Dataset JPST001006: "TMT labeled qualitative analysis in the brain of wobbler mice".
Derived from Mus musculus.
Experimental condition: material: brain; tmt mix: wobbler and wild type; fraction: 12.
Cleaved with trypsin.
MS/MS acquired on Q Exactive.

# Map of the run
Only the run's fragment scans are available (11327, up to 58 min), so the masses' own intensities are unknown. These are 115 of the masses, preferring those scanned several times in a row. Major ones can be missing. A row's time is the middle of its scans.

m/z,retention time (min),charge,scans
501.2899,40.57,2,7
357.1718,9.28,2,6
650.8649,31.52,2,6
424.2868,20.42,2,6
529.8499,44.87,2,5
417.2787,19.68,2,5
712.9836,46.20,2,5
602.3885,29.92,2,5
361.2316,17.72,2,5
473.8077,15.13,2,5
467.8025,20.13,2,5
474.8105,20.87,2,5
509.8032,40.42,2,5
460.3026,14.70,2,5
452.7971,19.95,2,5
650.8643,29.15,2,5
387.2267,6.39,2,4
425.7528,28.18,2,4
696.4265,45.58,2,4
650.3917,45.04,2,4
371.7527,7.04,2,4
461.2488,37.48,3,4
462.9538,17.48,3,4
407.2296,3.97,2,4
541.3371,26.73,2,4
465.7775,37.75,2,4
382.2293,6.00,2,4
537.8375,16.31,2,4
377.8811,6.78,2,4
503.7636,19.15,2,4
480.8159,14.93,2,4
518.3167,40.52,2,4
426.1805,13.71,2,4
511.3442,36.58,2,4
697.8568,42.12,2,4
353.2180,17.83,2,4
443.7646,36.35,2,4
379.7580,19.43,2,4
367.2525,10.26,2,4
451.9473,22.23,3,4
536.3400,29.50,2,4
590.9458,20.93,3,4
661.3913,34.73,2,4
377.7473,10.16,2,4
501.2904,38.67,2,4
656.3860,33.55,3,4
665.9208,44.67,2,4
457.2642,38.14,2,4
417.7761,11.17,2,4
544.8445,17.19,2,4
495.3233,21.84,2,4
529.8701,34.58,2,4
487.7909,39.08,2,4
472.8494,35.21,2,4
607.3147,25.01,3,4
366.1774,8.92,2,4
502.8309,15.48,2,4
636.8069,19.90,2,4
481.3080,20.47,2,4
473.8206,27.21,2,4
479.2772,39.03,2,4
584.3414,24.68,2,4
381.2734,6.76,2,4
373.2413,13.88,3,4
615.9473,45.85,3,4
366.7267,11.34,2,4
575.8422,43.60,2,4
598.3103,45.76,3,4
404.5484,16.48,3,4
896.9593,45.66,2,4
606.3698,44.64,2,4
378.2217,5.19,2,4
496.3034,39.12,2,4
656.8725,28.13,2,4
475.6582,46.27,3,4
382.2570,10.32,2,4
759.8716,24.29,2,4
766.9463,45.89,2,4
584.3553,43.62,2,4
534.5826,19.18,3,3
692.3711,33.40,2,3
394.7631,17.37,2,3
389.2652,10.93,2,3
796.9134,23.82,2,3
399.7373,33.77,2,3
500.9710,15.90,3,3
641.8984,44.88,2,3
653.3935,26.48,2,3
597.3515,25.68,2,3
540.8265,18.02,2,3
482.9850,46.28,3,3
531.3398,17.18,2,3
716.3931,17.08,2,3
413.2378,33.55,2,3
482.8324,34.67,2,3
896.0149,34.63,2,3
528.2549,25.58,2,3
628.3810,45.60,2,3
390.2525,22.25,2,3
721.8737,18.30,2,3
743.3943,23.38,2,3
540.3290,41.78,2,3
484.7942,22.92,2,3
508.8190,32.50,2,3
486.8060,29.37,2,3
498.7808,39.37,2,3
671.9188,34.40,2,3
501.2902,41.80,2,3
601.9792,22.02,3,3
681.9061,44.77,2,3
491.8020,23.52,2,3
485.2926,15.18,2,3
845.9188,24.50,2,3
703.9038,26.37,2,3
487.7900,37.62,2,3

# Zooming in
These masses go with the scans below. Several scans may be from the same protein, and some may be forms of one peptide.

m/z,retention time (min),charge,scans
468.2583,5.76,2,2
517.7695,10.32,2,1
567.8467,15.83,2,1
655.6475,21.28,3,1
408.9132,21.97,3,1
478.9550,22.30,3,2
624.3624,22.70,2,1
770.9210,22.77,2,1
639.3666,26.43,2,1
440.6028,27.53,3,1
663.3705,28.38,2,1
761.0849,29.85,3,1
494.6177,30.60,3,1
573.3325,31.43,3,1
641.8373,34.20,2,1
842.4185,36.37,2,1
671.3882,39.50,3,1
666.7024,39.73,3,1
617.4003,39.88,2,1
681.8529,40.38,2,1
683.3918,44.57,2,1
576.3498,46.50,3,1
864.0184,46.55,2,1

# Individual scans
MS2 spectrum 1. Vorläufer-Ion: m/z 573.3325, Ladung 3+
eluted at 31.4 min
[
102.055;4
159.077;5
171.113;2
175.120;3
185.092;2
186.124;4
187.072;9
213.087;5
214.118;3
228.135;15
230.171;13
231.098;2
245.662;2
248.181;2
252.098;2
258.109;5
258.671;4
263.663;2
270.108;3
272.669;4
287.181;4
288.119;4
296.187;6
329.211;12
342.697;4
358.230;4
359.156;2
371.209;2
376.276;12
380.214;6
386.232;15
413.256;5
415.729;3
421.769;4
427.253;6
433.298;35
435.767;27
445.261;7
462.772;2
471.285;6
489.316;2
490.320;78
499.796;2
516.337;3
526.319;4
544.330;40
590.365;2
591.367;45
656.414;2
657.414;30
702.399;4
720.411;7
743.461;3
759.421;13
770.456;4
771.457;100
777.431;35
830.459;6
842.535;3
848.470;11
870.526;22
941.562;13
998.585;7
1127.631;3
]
Peak annotations: 376.276 (y1 +K(tmt)), 433.298 (y2 +G), 490.320 (y3 +G), 245.662 (y3++), 591.367 (y4 +T), 296.187 (y4++), 720.411 (y5 +E), 777.431 (y6 +G), 848.470 (y7 +A), 358.230 (b1 +(tmt)-Q), 445.261 (b2 +S), 544.330 (b3 +V), 657.414 (b4 +L), 771.457 (b5 +N), 870.526 (b6 +V), 941.562 (b7 +A), 998.585 (b8 +G), 1127.631 (b9 +E), 287.181 (y4-H2O++), 702.399 (y5-H2O), 759.421 (y6-H2O), 380.214 (y6-H2O++), 830.459 (y7-H2O), 415.729 (y7-H2O++), 427.253 (b2-H2O), 526.319 (b3-H2O), 516.337 (a3), 743.461 (a5), 842.535 (a6), 159.077 (internal TG), 171.113 (internal VA), 186.124 (internal NV-CO), 187.072 (internal GE), 213.087 (internal ET-H2O), 214.118 (internal NV), 228.135 (internal LN), 231.098 (internal ET), 258.109 (internal AGE), 270.108 (internal GET-H2O), 288.119 (internal GET), 359.156 (internal AGET), 102.055 (E immonium), 230.171 (whole tag)
Call: (tmt)-QSVLNVAGETGGK(tmt)
P(correct): 0.99
Other possibilities: n/a
Source protein: Sodium-dependent neutral amino acid transporter SLC6A17 (Slc6a17, Q8BJI1)

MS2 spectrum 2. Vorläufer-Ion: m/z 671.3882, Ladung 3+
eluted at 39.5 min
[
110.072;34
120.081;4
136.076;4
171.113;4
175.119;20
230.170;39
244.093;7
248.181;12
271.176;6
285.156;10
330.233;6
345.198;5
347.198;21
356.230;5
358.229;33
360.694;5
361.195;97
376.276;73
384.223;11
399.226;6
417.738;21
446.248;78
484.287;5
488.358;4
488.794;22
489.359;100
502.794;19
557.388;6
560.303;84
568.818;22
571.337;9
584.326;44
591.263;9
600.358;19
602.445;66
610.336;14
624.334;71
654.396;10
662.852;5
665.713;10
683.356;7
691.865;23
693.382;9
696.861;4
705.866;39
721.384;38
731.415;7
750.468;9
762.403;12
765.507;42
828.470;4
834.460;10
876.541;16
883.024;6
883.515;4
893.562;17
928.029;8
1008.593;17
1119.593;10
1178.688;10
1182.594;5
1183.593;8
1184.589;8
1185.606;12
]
Peak annotations: 376.276 (y1 +K(tmt)), 489.359 (y2 +I), 602.445 (y3 +I), 765.507 (y4 +Y), 893.562 (y5 +Q), 1008.593 (y6 +D), 1178.688 (y8 +GL), 358.229 (b1 +(tmt)-Q), 584.326 (b3 +PE), 721.384 (b4 +H), 361.195 (b4++), 834.460 (b5 +L), 417.738 (b5++), 446.248 (b6++ +G), 502.794 (b7++ +L), 1119.593 (b8 +D), 560.303 (b8++), 624.334 (b9++ +Q), 705.866 (b10++ +Y), 762.403 (b11++ +I), 876.541 (y5-NH3), 696.861 (b10-H2O++), 330.233 (a1), 665.713 (prec-NH3+++), 171.113 (internal LG), 244.093 (internal DQ), 399.226 (internal LGLD), 110.072 (H immonium), 136.076 (Y immonium), 230.170 (whole tag)
Call: (tmt)-QPEHLGLDQYIIK(tmt)
P(correct): 0.99
Other possibilities: n/a
Source protein: Calcium uptake protein 1, mitochondrial (Micu1, Q8VCX5)

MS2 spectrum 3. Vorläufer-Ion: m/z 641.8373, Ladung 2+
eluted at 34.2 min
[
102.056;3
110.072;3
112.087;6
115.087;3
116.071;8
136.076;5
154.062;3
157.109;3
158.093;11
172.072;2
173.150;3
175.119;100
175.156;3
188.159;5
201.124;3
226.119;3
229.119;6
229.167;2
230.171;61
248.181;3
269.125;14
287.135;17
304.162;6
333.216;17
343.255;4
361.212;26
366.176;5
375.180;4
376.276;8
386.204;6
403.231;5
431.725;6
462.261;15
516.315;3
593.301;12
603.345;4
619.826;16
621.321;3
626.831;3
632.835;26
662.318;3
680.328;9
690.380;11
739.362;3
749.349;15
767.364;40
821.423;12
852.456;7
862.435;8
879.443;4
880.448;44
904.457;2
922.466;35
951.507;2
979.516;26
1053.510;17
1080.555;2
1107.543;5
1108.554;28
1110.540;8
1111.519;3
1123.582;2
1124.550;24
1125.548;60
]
Peak annotations: 175.119 (y1 +R), 304.162 (y2 +E), 403.231 (y3 +V), 516.315 (y4 +L), 603.345 (y5 +S), 690.380 (y6 +S), 821.423 (y7 +M), 922.466 (y8 +T), 361.212 (b1 +(tmt)-M), 462.261 (b2 +T), 593.301 (b3 +M), 680.328 (b4 +S), 767.364 (b5 +S), 880.448 (b6 +L), 979.516 (b7 +V), 1108.554 (b8 +E), 157.109 (y1-H2O), 158.093 (y1-NH3), 287.135 (y2-NH3), 386.204 (y3-NH3), 904.457 (y8-H2O), 662.318 (b4-H2O), 749.349 (b5-H2O), 862.435 (b6-H2O), 333.216 (a1), 852.456 (a6), 632.835 (prec-H2O++), 201.124 (internal SL), 229.119 (internal VE), 102.056 (E immonium), 112.087 (R-NH3 immonium), 230.171 (whole tag)
Call: (tmt)-MTMSSLVER
P(correct): 0.99
Other possibilities: n/a
Source protein: Myotubularin-related protein 5 (Sbf1, Q6ZPE2)

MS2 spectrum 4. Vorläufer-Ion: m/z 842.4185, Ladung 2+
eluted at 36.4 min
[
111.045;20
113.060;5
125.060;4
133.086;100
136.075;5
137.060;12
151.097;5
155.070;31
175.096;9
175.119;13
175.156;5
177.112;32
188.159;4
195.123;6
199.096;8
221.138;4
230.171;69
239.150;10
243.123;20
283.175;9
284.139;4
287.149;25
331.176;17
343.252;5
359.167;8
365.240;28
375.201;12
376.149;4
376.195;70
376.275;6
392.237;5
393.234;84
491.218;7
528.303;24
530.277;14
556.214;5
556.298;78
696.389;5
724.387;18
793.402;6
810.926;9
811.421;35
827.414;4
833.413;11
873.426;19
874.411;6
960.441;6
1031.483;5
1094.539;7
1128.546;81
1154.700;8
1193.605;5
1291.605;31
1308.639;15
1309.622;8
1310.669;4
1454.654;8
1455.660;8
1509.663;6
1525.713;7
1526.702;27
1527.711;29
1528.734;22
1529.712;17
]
Peak annotations: 175.119 (y1 +R), 376.195 (y3 +NS), 491.218 (y4 +D), 873.426 (y7 +PWV), 960.441 (y8 +S), 1031.483 (y9 +A), 1128.546 (y10 +P), 1291.605 (y11 +Y), 393.234 (b1 +(tmt)-Y), 556.298 (b2 +Y), 724.387 (b4 +PA), 811.421 (b5 +S), 1094.539 (b7 +PW), 1193.605 (b8 +V), 1308.639 (b9 +D), 359.167 (y3-NH3), 793.402 (b5-H2O), 365.240 (a1), 528.303 (a2), 696.389 (a4), 833.413 (prec-H2O++), 284.139 (internal PW), 136.075 (Y immonium), 230.171 (whole tag)
Call: (tmt)-YYPASPWVDNSR
P(correct): 0.99
Other possibilities: n/a
Source protein: Voltage-dependent calcium channel subunit alpha-2/delta-1 (Cacna2d1, O08532)

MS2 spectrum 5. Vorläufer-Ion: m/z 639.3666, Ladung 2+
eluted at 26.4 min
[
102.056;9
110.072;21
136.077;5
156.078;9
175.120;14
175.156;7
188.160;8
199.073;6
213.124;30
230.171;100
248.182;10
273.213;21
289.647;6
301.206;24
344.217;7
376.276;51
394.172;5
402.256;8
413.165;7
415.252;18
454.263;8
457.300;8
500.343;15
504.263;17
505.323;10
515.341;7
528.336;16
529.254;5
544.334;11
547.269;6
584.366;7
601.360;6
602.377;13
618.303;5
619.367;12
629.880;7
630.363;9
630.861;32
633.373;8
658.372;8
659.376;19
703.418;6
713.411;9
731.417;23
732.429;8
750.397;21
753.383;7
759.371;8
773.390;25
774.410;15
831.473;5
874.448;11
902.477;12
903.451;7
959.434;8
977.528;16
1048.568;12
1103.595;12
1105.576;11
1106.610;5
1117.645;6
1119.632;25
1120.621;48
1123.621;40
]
Peak annotations: 376.276 (y1 +K(tmt)), 505.323 (y2 +E), 619.367 (y3 +N), 750.397 (y4 +M), 977.528 (y6 +NI), 301.206 (b1 +(tmt)-A), 415.252 (b2 +N), 528.336 (b3 +I), 659.376 (b4 +M), 902.477 (b6 +NE), 601.360 (y3-H2O), 273.213 (a1), 500.343 (a3), 630.363 (prec-H2O++), 630.861 (prec-NH3++), 102.056 (E immonium), 230.171 (whole tag)
Call: (tmt)-ANIMNEK(tmt)
P(correct): 0.98
Other possibilities: n/a
Source protein: Sodium-dependent neutral amino acid transporter SLC6A17 (Slc6a17, Q8BJI1)

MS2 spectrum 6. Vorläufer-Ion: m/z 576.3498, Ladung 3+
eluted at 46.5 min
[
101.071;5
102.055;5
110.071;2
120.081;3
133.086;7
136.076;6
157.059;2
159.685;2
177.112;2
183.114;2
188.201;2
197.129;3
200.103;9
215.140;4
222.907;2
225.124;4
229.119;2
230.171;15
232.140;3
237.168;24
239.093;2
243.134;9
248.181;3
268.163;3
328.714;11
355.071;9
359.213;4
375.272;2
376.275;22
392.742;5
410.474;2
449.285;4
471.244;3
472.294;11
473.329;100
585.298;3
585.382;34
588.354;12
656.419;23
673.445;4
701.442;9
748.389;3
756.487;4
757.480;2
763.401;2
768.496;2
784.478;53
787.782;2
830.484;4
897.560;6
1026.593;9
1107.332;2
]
Peak annotations: 376.275 (y1 +K(tmt)), 473.329 (y2 +P), 237.168 (y2++), 588.354 (y3 +D), 701.442 (y4 +L), 830.484 (y5 +E), 359.213 (b1 +(tmt)-E), 472.294 (b2 +L), 585.382 (b3 +I), 656.419 (b4 +A), 784.478 (b5 +Q), 897.560 (b6 +L), 756.487 (a5), 200.103 (internal AQ), 215.140 (internal LE-CO), 225.124 (internal LE-H2O), 229.119 (internal LD), 243.134 (internal LE), 471.244 (internal LELD), 101.071 (Q immonium), 102.055 (E immonium), 230.171 (whole tag)
Call: (tmt)-ELIAQLELDPK(tmt)
P(correct): 0.99
Other possibilities: n/a
Source protein: Ephexin-1 (Ngef, Q8CHT1)

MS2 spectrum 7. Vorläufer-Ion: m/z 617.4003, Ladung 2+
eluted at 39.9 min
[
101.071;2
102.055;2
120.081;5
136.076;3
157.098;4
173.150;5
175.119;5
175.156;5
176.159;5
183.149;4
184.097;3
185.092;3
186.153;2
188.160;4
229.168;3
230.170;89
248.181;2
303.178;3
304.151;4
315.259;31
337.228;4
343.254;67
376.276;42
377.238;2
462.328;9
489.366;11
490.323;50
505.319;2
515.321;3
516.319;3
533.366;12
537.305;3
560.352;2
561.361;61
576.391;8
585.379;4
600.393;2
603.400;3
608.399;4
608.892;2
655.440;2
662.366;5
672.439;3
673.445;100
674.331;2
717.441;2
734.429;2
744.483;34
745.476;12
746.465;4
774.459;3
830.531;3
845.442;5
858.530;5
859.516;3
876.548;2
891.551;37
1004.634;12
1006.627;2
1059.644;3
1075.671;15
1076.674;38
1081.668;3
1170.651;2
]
Peak annotations: 376.276 (y1 +K(tmt)), 576.391 (y3 +SI), 673.445 (y4 +P), 337.228 (y4++), 744.483 (y5 +A), 891.551 (y6 +F), 343.254 (b1 +(tmt)-L), 490.323 (b2 +F), 561.361 (b3 +A), 858.530 (b6 +PSI), 655.440 (y4-H2O), 315.259 (a1), 462.328 (a2), 533.366 (a3), 830.531 (a6), 608.399 (prec-H2O++), 608.892 (prec-NH3++), 157.098 (internal PS-CO), 185.092 (internal PS), 120.081 (F immonium), 230.170 (whole tag)
Call: (tmt)-LFAPSIK(tmt)
P(correct): 0.99
Other possibilities: n/a
Source protein: Contactin-2 (Cntn2, Q61330)

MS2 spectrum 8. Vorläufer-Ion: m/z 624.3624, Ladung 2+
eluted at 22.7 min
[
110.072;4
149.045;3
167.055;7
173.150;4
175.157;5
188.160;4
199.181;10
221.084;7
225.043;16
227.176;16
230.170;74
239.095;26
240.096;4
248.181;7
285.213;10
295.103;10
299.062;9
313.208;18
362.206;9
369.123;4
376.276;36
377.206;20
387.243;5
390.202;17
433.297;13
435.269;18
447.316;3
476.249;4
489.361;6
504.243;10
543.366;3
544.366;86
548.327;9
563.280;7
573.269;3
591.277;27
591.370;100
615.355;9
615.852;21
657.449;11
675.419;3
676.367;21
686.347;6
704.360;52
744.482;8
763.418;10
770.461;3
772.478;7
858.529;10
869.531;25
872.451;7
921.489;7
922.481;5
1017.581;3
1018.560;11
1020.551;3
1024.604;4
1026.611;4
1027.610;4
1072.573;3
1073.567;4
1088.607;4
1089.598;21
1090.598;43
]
Peak annotations: 376.276 (y1 +K(tmt)), 447.316 (y2 +A), 544.366 (y3 +P), 657.449 (y4 +L), 744.482 (y5 +S), 858.529 (y6 +N), 390.202 (b1 +(tmt)-C(cam)), 504.243 (b2 +N), 591.277 (b3 +S), 704.360 (b4 +L), 872.451 (b6 +PA), 573.269 (b3-H2O), 686.347 (b4-H2O), 362.206 (a1), 476.249 (a2), 563.280 (a3), 676.367 (a4), 615.355 (prec-H2O++), 615.852 (prec-NH3++), 230.170 (whole tag)
Call: (tmt)-C(cam)NSLPAK(tmt)
P(correct): 0.99
Other possibilities: n/a
Source protein: Vacuolar protein sorting-associated protein 29 (Vps29, Q9QZ88)

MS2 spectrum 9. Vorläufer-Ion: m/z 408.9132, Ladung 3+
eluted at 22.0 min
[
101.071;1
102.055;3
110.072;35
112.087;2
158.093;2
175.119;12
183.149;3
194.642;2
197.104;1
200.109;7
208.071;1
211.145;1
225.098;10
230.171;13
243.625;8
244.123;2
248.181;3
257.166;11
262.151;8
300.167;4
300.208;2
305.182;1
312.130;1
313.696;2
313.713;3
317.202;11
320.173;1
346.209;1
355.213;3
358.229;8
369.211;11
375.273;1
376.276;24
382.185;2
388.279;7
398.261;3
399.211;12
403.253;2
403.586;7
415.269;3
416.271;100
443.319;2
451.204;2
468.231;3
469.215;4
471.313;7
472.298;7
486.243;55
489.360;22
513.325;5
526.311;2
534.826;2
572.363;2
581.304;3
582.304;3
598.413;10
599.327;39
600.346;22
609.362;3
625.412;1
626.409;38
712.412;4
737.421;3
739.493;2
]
Peak annotations: 175.119 (y1 +R), 262.151 (y2 +S), 399.211 (y3 +H), 200.109 (y3++), 486.243 (y4 +S), 243.625 (y4++), 599.327 (y5 +I), 300.167 (y5++), 712.412 (y6 +I), 317.202 (b1 +(tmt)-S), 416.271 (b2 +V), 513.325 (b3 +P), 626.409 (b4 +I), 739.493 (b5 +I), 158.093 (y1-NH3), 382.185 (y3-NH3), 468.231 (y4-H2O), 469.215 (y4-NH3), 582.304 (y5-NH3), 398.261 (b2-H2O), 388.279 (a2), 598.413 (a4), 183.149 (internal PI-CO), 197.104 (internal SH-CO), 211.145 (internal PI), 225.098 (internal SH), 312.130 (internal SHS), 110.072 (H immonium), 112.087 (R-NH3 immonium), 230.171 (whole tag)
Call: (tmt)-SVPIISHSR
P(correct): 0.99
Other possibilities: n/a
Source protein: Ephexin-1 (Ngef, Q8CHT1)

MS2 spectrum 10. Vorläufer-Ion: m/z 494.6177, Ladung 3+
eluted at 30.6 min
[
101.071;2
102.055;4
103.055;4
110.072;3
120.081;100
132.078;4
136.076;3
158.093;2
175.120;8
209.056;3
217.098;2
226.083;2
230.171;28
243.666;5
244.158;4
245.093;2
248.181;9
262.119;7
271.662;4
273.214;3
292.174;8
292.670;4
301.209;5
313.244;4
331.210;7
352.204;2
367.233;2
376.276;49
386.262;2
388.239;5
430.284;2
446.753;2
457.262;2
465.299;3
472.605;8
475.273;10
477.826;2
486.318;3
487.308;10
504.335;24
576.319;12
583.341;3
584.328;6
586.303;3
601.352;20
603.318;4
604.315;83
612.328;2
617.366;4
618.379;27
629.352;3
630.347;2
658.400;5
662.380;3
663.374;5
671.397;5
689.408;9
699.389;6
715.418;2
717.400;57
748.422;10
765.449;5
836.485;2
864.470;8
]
Peak annotations: 376.276 (y1 +K(tmt)), 504.335 (y2 +Q), 618.379 (y3 +N), 765.449 (y4 +F), 301.209 (b1 +(tmt)-A), 388.239 (b2 +S), 475.273 (b3 +S), 604.315 (b4 +E), 717.400 (b5 +L), 864.470 (b6 +F), 487.308 (y2-NH3), 244.158 (y2-NH3++), 601.352 (y3-NH3), 748.422 (y4-NH3), 457.262 (b3-H2O), 586.303 (b4-H2O), 699.389 (b5-H2O), 273.214 (a1), 576.319 (a4), 689.408 (a5), 262.119 (internal FN), 101.071 (Q immonium), 102.055 (E immonium), 120.081 (F immonium), 230.171 (whole tag)
Call: (tmt)-ASSELFNQK(tmt)
P(correct): 0.99
Other possibilities: n/a
Source protein: Hydroxymethylglutaryl-CoA synthase, cytoplasmic (Hmgcs1, Q8JZK9)

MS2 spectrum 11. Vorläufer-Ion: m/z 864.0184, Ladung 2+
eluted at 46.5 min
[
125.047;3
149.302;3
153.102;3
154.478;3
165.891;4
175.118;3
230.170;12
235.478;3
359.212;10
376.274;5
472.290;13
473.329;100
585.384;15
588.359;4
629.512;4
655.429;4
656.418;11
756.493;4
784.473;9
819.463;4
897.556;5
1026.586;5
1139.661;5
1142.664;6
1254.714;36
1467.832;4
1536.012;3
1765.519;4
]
Same neutral mass as scan 6, in a different charge state and at about the same time. Recurring here: that scan's b2, b3, b4, b5, b6, y1, y2 and y3.
Peak annotations: 376.274 (y1 +K(tmt)), 473.329 (y2 +P), 588.359 (y3 +D), 1142.664 (y8), 359.212 (b1 +(tmt)-E), 472.290 (b2 +L), 585.384 (b3 +I), 656.418 (b4 +A), 784.473 (b5 +Q), 897.556 (b6 +L), 1026.586 (b7 +E), 1254.714 (b9 +LD), 230.170 (whole tag)
Call: (tmt)-ELIAQLELDPK(tmt)
P(correct): 0.99
Other possibilities: n/a
Source protein: Ephexin-1 (Ngef, Q8CHT1)

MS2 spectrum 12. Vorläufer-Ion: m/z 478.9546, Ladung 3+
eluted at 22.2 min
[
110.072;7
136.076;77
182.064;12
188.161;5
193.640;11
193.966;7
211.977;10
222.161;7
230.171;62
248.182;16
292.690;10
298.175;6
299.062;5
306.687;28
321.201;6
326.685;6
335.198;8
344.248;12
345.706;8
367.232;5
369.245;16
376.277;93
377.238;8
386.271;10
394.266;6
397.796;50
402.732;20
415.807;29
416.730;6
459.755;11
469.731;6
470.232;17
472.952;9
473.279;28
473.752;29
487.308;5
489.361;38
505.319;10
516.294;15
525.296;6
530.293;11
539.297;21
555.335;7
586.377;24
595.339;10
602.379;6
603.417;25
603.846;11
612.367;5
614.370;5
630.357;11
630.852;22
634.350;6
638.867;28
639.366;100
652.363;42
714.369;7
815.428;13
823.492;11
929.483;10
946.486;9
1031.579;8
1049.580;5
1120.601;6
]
Peak annotations: 376.277 (y1 +K(tmt)), 489.361 (y2 +L), 823.492 (y5 +GYN), 1049.580 (y7 +PE), 525.296 (y7++), 386.271 (b1 +(tmt)-R), 193.640 (b1++), 612.367 (b3 +PE), 306.687 (b3++), 335.198 (b4++ +G), 416.730 (b5++ +Y), 473.752 (b6++ +N), 530.293 (b7++ +L), 586.377 (y3-NH3), 1031.579 (y7-H2O), 516.294 (y7-H2O++), 595.339 (b3-NH3), 298.175 (b3-NH3++), 652.363 (b4-NH3), 326.685 (b4-NH3++), 815.428 (b5-NH3), 472.952 (prec-H2O+++), 473.279 (prec-NH3+++), 136.076 (Y immonium), 230.171 (whole tag)
Call: (tmt)-RPEGYNLK(tmt)
P(correct): 0.99
Other possibilities: n/a
Source protein: Serine/threonine-protein phosphatase 2A 55 kDa regulatory subunit B gamma isoform (Ppp2r2c, Q8BG02) (or a close relative)

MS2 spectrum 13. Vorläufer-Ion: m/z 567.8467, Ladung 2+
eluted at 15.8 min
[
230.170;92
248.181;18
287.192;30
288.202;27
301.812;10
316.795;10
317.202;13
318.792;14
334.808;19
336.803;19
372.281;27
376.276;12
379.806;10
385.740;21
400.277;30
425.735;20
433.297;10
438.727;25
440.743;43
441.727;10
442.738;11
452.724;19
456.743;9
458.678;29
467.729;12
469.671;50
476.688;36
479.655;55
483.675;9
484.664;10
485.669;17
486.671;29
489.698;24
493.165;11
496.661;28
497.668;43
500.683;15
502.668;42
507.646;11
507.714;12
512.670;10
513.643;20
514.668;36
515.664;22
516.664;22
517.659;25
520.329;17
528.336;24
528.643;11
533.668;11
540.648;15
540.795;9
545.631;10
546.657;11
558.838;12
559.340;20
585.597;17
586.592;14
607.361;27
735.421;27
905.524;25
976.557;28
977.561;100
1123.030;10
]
Peak annotations: 376.276 (y1 +K(tmt)), 433.297 (y2 +G), 520.329 (y3 +S), 607.361 (y4 +S), 735.421 (y5 +Q), 287.192 (b1 +(tmt)-G), 400.277 (b2 +I), 528.336 (b3 +Q), 372.281 (a2), 558.838 (prec-H2O++), 559.340 (prec-NH3++), 230.170 (whole tag)
Call: (tmt)-GIQSSGK(tmt)
P(correct): 0.90
Other possibilities: (tmt)-GLQSSGK(tmt) - 0.05
These differ only by I and L, which have the same mass.
Source protein: Sodium-dependent neutral amino acid transporter SLC6A17 (Slc6a17, Q8BJI1) (or a close relative)

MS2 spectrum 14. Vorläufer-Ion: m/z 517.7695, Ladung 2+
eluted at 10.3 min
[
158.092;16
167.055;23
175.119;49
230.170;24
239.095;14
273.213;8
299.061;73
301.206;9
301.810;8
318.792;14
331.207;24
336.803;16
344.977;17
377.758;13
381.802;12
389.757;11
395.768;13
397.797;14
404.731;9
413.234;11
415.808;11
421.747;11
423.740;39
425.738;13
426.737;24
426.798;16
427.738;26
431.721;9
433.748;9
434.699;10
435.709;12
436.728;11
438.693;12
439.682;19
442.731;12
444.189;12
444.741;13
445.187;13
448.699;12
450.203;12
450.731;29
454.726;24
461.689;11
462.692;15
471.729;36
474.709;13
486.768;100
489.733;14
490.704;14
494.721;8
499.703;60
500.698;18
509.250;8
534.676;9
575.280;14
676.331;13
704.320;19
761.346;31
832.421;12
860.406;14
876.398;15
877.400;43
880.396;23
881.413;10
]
Peak annotations: 175.119 (y1 +R), 331.207 (y3 +GV), 301.206 (b1 +(tmt)-A), 575.280 (b3 +C(cam)N), 704.320 (b4 +E), 761.346 (b5 +G), 860.406 (b6 +V), 158.092 (y1-NH3), 273.213 (a1), 509.250 (prec-NH3++), 230.170 (whole tag)
Call: (tmt)-AC(cam)NEGVR
P(correct): 0.90
Other possibilities: n/a
Source protein: Ephexin-1 (Ngef, Q8CHT1)

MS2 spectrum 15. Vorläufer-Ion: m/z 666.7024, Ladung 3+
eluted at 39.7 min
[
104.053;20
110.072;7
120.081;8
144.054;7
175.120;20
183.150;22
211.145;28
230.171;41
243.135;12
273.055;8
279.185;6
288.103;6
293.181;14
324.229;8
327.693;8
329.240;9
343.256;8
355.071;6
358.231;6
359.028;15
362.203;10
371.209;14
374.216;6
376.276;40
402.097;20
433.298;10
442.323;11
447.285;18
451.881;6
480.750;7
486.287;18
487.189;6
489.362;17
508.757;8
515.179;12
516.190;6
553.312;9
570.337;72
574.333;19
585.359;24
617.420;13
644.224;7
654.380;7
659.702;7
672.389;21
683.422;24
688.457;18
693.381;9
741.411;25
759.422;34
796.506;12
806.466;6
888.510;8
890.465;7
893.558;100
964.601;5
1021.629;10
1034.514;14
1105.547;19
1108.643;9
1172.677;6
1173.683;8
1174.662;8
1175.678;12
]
Peak annotations: 175.120 (y1 +R), 570.337 (y5), 683.422 (y6 +L), 796.506 (y7 +L), 893.558 (y8 +P), 447.285 (y8++), 964.601 (y9 +A), 1021.629 (y10 +G), 1108.643 (y11 +S), 358.231 (b1 +(tmt)-Q), 486.287 (b2 +Q), 585.359 (b3 +V), 672.389 (b4 +S), 759.422 (b5 +S), 890.465 (b6 +M), 1034.514 (b8 +SG), 1105.547 (b9 +A), 553.312 (y5-NH3), 654.380 (b4-H2O), 741.411 (b5-H2O), 183.150 (internal PL-CO), 211.145 (internal PL), 324.229 (internal PLL), 104.053 (M immonium), 230.171 (whole tag)
Call: (tmt)-QQVSSMSGAPLLPQGLR
P(correct): 0.99
Other possibilities: n/a
Source protein: Microtubule-associated protein tau (Mapt, P10637)

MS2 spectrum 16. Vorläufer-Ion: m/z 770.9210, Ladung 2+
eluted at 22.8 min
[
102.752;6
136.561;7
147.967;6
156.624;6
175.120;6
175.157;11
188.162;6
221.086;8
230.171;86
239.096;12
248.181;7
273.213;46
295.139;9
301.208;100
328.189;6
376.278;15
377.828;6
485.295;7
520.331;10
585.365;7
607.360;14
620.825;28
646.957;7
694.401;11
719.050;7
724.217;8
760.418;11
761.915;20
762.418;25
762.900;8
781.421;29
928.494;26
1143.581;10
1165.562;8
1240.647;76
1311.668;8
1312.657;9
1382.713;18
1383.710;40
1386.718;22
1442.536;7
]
Peak annotations: 376.278 (y1 +K(tmt)), 520.331 (y3 +GS), 607.360 (y4 +S), 694.401 (y5 +S), 781.421 (y6 +S), 928.494 (y7 +F), 1143.581 (y9 +SQ), 1240.647 (y10 +P), 620.825 (y10++), 301.208 (b1 +(tmt)-A), 485.295 (b3 +PS), 760.418 (b5 +QF), 1165.562 (b10), 273.213 (a1), 761.915 (prec-H2O++), 762.418 (prec-NH3++), 230.171 (whole tag)
Call: (tmt)-APSQFSSSGSK(tmt)
P(correct): 0.99
Other possibilities: n/a
Source protein: Interactor protein for cytohesin exchange factors 1 (Ipcef1, Q5DU31)

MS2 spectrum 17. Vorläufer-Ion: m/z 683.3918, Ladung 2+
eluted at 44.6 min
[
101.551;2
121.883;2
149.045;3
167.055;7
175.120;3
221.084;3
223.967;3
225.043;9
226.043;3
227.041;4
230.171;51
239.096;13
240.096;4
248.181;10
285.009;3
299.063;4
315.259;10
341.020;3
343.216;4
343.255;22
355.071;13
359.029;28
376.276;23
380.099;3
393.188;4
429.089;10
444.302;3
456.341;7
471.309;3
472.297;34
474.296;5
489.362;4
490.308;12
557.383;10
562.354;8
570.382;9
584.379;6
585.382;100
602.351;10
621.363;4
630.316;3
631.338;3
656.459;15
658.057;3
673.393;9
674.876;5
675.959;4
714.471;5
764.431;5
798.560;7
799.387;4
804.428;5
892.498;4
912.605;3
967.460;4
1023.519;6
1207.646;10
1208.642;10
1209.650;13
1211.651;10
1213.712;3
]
Peak annotations: 376.276 (y1 +K(tmt)), 562.354 (y2 +W), 764.431 (y4 +AM), 892.498 (y5 +Q), 1023.519 (y6 +M), 343.255 (b1 +(tmt)-L), 474.296 (b2 +M), 602.351 (b3 +Q), 673.393 (b4 +A), 804.428 (b5 +M), 315.259 (a1), 674.876 (prec-NH3++), 230.171 (whole tag)
Call: (tmt)-LMQAMWK(tmt)
P(correct): 0.99
Other possibilities: n/a
Source protein: Calcium uptake protein 1, mitochondrial (Micu1, Q8VCX5)

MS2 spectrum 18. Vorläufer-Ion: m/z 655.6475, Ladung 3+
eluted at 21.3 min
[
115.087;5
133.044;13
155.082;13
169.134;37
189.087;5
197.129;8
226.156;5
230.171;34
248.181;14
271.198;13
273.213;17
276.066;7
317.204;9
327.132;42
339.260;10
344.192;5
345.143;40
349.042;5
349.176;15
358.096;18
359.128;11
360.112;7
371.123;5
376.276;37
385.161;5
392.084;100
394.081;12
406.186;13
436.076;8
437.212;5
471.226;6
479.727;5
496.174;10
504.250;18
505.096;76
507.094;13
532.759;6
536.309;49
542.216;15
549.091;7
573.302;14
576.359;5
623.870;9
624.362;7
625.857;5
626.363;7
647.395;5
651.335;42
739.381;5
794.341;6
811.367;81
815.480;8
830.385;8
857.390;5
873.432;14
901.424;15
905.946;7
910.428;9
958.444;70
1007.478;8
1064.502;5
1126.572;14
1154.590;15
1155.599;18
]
Peak annotations: 376.276 (y1 +K(tmt)), 536.309 (y2 +C(cam)), 651.335 (y3 +D), 811.367 (y4 +C(cam)), 406.186 (y4++), 910.428 (y5 +V), 1007.478 (y6 +P), 504.250 (y6++), 1064.502 (y7 +G), 532.759 (y7++), 189.087 (b2 +TS), 573.302 (b5 +IRD), 830.385 (b7 +PC(cam)), 901.424 (b8 +A), 958.444 (b9 +G), 479.727 (b9++), 794.341 (y4-NH3), 873.432 (a8), 133.044 (C(cam) immonium), 230.171 (whole tag)
Call: TSIRDPC(cam)AGPVC(cam)DC(cam)K(tmt)
P(correct): 0.99
Other possibilities: n/a
Source protein: Voltage-dependent calcium channel subunit alpha-2/delta-1 (Cacna2d1, O08532)

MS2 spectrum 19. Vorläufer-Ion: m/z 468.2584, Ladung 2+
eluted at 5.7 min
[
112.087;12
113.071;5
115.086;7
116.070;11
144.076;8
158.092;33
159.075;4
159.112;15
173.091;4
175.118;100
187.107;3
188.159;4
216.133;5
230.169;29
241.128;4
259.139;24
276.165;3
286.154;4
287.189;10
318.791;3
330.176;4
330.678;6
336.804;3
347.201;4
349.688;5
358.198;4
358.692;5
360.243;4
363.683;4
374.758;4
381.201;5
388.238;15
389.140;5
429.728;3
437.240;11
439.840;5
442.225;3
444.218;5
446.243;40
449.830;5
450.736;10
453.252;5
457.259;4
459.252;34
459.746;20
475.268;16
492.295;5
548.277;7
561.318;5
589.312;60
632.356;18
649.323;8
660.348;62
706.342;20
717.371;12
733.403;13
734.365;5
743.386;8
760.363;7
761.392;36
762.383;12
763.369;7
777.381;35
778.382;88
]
Peak annotations: 175.118 (y1 +R), 276.165 (y2 +T), 347.201 (y3 +A), 548.277 (y5 +SN), 649.323 (y6 +T), 287.189 (b1 +(tmt)-G), 388.238 (b2 +T), 475.268 (b3 +S), 589.312 (b4 +N), 660.348 (b5 +A), 761.392 (b6 +T), 158.092 (y1-NH3), 259.139 (y2-NH3), 330.176 (y3-NH3), 444.218 (y4-NH3), 457.259 (b3-H2O), 743.386 (b6-H2O), 360.243 (a2), 561.318 (a4), 632.356 (a5), 733.403 (a6), 459.252 (prec-H2O++), 459.746 (prec-NH3++), 173.091 (internal AT), 112.087 (R-NH3 immonium), 230.169 (whole tag)
Call: (tmt)-GTSNATR
P(correct): 0.99
Other possibilities: n/a
Source protein: Microtubule-associated protein tau (Mapt, P10637)

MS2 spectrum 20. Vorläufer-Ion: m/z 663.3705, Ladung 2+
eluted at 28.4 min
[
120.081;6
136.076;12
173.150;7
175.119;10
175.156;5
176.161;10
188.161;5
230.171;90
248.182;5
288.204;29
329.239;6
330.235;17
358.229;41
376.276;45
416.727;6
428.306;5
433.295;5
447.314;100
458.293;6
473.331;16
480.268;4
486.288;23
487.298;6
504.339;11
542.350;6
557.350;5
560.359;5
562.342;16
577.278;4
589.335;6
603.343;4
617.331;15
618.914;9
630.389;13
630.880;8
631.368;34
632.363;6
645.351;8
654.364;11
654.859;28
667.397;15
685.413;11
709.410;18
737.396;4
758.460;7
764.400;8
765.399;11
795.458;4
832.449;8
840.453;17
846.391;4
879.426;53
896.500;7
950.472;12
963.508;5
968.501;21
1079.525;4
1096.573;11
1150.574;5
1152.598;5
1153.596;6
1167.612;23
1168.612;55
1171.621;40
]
Peak annotations: 376.276 (y1 +K(tmt)), 447.314 (y2 +A), 562.342 (y3 +D), 709.410 (y4 +F), 840.453 (y5 +M), 968.501 (y6 +Q), 358.229 (b1 +(tmt)-Q), 486.288 (b2 +Q), 617.331 (b3 +M), 764.400 (b4 +F), 879.426 (b5 +D), 950.472 (b6 +A), 330.235 (a1), 458.293 (a2), 589.335 (a3), 654.364 (prec-H2O++), 654.859 (prec-NH3++), 120.081 (F immonium), 230.171 (whole tag)
Call: (tmt)-QQMFDAK(tmt)
P(correct): 0.99
Other possibilities: n/a
Source protein: Tubulin beta-4B chain (Tubb4b, P68372) (or a close relative)

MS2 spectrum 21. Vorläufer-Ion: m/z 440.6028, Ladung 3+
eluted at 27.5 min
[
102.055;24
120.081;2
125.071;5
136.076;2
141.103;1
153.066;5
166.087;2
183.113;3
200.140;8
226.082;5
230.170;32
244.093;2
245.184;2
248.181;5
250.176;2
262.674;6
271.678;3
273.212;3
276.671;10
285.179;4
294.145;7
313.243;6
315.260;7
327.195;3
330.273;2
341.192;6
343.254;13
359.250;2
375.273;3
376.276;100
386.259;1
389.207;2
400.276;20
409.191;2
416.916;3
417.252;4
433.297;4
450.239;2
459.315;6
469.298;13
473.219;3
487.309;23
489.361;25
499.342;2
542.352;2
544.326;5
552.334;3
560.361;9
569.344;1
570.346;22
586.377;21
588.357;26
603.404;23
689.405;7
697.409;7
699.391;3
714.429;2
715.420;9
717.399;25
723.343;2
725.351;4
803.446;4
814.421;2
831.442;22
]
Peak annotations: 376.276 (y1 +K(tmt)), 489.361 (y2 +L), 245.184 (y2++), 603.404 (y3 +N), 417.252 (y5++ +TE), 343.254 (b1 +(tmt)-I), 400.276 (b2 +G), 487.309 (b3 +S), 588.357 (b4 +T), 717.399 (b5 +E), 831.442 (b6 +N), 359.250 (y1-NH3), 586.377 (y3-NH3), 714.429 (y4-H2O), 715.420 (y4-NH3), 469.298 (b3-H2O), 570.346 (b4-H2O), 699.391 (b5-H2O), 814.421 (b6-NH3), 315.260 (a1), 459.315 (a3), 560.361 (a4), 689.405 (a5), 803.446 (a6), 226.082 (internal EN-H2O), 244.093 (internal EN), 102.055 (E immonium), 230.170 (whole tag)
Call: (tmt)-IGSTENLK(tmt)
P(correct): 0.99
Other possibilities: n/a
Source protein: Microtubule-associated protein tau (Mapt, P10637)

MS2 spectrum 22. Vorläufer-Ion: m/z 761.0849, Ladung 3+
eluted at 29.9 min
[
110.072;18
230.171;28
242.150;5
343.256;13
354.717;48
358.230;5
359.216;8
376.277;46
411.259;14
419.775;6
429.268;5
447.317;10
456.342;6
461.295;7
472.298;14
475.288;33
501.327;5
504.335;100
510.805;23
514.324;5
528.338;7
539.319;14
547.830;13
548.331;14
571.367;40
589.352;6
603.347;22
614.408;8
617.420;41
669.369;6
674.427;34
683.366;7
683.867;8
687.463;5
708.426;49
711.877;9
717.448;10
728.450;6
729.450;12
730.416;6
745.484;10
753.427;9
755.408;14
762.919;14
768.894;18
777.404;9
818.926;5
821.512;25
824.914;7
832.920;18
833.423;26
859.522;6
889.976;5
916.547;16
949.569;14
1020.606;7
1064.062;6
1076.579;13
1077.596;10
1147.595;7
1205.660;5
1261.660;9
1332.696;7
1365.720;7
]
Peak annotations: 376.277 (y1 +K(tmt)), 447.317 (y2 +A), 504.335 (y3 +G), 617.420 (y4 +I), 745.484 (y5 +Q), 859.522 (y6 +N), 916.547 (y7 +G), 1076.579 (y8 +C(cam)), 1261.660 (y10 +GQ), 1332.696 (y11 +A), 359.216 (b1 +(tmt)-E), 472.298 (b2 +I), 571.367 (b3 +V), 708.426 (b4 +H), 354.717 (b4++), 821.512 (b5 +I), 411.259 (b5++), 949.569 (b6 +Q), 475.288 (b6++), 1020.606 (b7 +A), 510.805 (b7++), 539.319 (b8++ +G), 603.347 (b9++ +Q), 1365.720 (b10 +C(cam)), 683.366 (b10++), 711.877 (b11++ +G), 768.894 (b12++ +N), 832.920 (b13++ +Q), 728.450 (y5-NH3), 755.408 (prec-NH3+++), 242.150 (internal IQ), 110.072 (H immonium), 230.171 (whole tag), 683.867 (b10++ isotope), 833.423 (b13++ isotope)
Call: (tmt)-EIVHIQAGQC(cam)GNQIGAK(tmt)
P(correct): 0.50
Other possibilities: (tmt)-EIVHLQAGQC(cam)GNQIGAK(tmt) - 0.50
These differ only by I and L, which have the same mass.
Source protein: Tubulin beta-4B chain (Tubb4b, P68372) (or a close relative)

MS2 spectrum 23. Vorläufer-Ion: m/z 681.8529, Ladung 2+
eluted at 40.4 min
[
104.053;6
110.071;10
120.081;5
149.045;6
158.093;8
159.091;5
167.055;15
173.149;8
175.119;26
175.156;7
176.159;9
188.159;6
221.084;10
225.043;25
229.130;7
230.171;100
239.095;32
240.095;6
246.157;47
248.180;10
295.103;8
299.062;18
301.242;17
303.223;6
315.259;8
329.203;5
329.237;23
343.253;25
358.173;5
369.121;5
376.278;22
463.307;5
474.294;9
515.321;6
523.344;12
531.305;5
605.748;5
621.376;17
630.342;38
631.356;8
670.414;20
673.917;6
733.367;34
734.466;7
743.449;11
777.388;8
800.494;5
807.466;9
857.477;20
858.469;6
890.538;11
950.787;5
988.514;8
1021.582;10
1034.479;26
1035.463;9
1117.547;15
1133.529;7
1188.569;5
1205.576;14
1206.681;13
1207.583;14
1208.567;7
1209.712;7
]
Peak annotations: 175.119 (y1 +R), 246.157 (y2 +A), 733.367 (y6), 1034.479 (y8 +WD), 329.237 (b1 +(tmt)-V), 515.321 (b2 +W), 630.342 (b3 +D), 857.477 (b5 +LN), 988.514 (b6 +M), 1117.547 (b7 +E), 1188.569 (b8 +A), 158.093 (y1-NH3), 229.130 (y2-NH3), 358.173 (y3-NH3), 301.242 (a1), 104.053 (M immonium), 159.091 (W immonium), 230.171 (whole tag)
Call: (tmt)-VWDLNMEAR
P(correct): 0.99
Other possibilities: n/a
Source protein: Serine/threonine-protein phosphatase 2A 55 kDa regulatory subunit B gamma isoform (Ppp2r2c, Q8BG02)

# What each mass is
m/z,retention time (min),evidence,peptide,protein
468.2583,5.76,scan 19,(tmt)-GTSNATR,Mapt
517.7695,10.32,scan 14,(tmt)-AC(cam)NEGVR,Ngef
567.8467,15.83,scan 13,(tmt)-GIQSSGK(tmt),Slc6a17 (or a close relative)
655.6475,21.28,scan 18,TSIRDPC(cam)AGPVC(cam)DC(cam)K(tmt),Cacna2d1
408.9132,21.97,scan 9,(tmt)-SVPIISHSR,Ngef
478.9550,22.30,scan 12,(tmt)-RPEGYNLK(tmt),Ppp2r2c (or a close relative)
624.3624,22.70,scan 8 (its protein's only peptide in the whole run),(tmt)-C(cam)NSLPAK(tmt),Vps29 (rests on one peptide)
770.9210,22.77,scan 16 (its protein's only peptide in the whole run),(tmt)-APSQFSSSGSK(tmt),Ipcef1 (rests on one peptide)
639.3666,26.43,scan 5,(tmt)-ANIMNEK(tmt),Slc6a17
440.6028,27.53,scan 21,(tmt)-IGSTENLK(tmt),Mapt
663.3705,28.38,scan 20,(tmt)-QQMFDAK(tmt),Tubb4b (or a close relative)
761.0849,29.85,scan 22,(tmt)-EIVHIQAGQC(cam)GNQIGAK(tmt) (I or L uncertain),Tubb4b (or a close relative)
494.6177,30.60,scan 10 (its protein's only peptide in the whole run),(tmt)-ASSELFNQK(tmt),Hmgcs1 (rests on one peptide)
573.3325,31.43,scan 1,(tmt)-QSVLNVAGETGGK(tmt),Slc6a17
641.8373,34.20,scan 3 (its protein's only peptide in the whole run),(tmt)-MTMSSLVER,Sbf1 (rests on one peptide)
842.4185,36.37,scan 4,(tmt)-YYPASPWVDNSR,Cacna2d1
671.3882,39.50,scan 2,(tmt)-QPEHLGLDQYIIK(tmt),Micu1
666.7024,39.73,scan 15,(tmt)-QQVSSMSGAPLLPQGLR,Mapt
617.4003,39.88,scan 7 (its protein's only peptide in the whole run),(tmt)-LFAPSIK(tmt),Cntn2 (rests on one peptide)
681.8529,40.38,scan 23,(tmt)-VWDLNMEAR,Ppp2r2c
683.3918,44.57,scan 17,(tmt)-LMQAMWK(tmt),Micu1
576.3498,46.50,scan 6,(tmt)-ELIAQLELDPK(tmt),Ngef
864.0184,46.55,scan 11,(tmt)-ELIAQLELDPK(tmt),Ngef

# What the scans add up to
- Scans 1, 5 and 13: 3 peptides of Sodium-dependent neutral amino acid transporter SLC6A17 (Slc6a17, Q8BJI1). These scans cover residues 35-47, 245-251 and 359-365 of its 727 residues. 1 of the peptides could also come from a close relative.
- Scans 2 and 17: 2 peptides of Calcium uptake protein 1, mitochondrial (Micu1, Q8VCX5). These scans cover residues 164-176 and 458-464 of its 477 residues.
- Scans 4 and 18: 2 peptides of Voltage-dependent calcium channel subunit alpha-2/delta-1 (Cacna2d1, O08532). These scans cover residues 217-228 and 828-842 of its 1103 residues.
- Scans 6, 9, 11 and 14: 3 peptides of Ephexin-1 (Ngef, Q8CHT1). These scans cover residues 389-399, 453-459 and 480-488 of its 710 residues.
- Scans 12 and 23: 2 peptides of Serine/threonine-protein phosphatase 2A 55 kDa regulatory subunit B gamma isoform (Ppp2r2c, Q8BG02). These scans cover residues 126-133 and 306-314 of its 447 residues. 1 of the peptides could also come from a close relative.
- Scans 15, 19 and 21: 3 peptides of Microtubule-associated protein tau (Mapt, P10637). These scans cover residues 131-147, 456-462 and 552-559 of its 733 residues.
- Scans 20 and 22: 2 peptides of Tubulin beta-4B chain (Tubb4b, P68372). These scans cover residues 3-19 and 291-297 of its 445 residues. Each could also come from a close relative.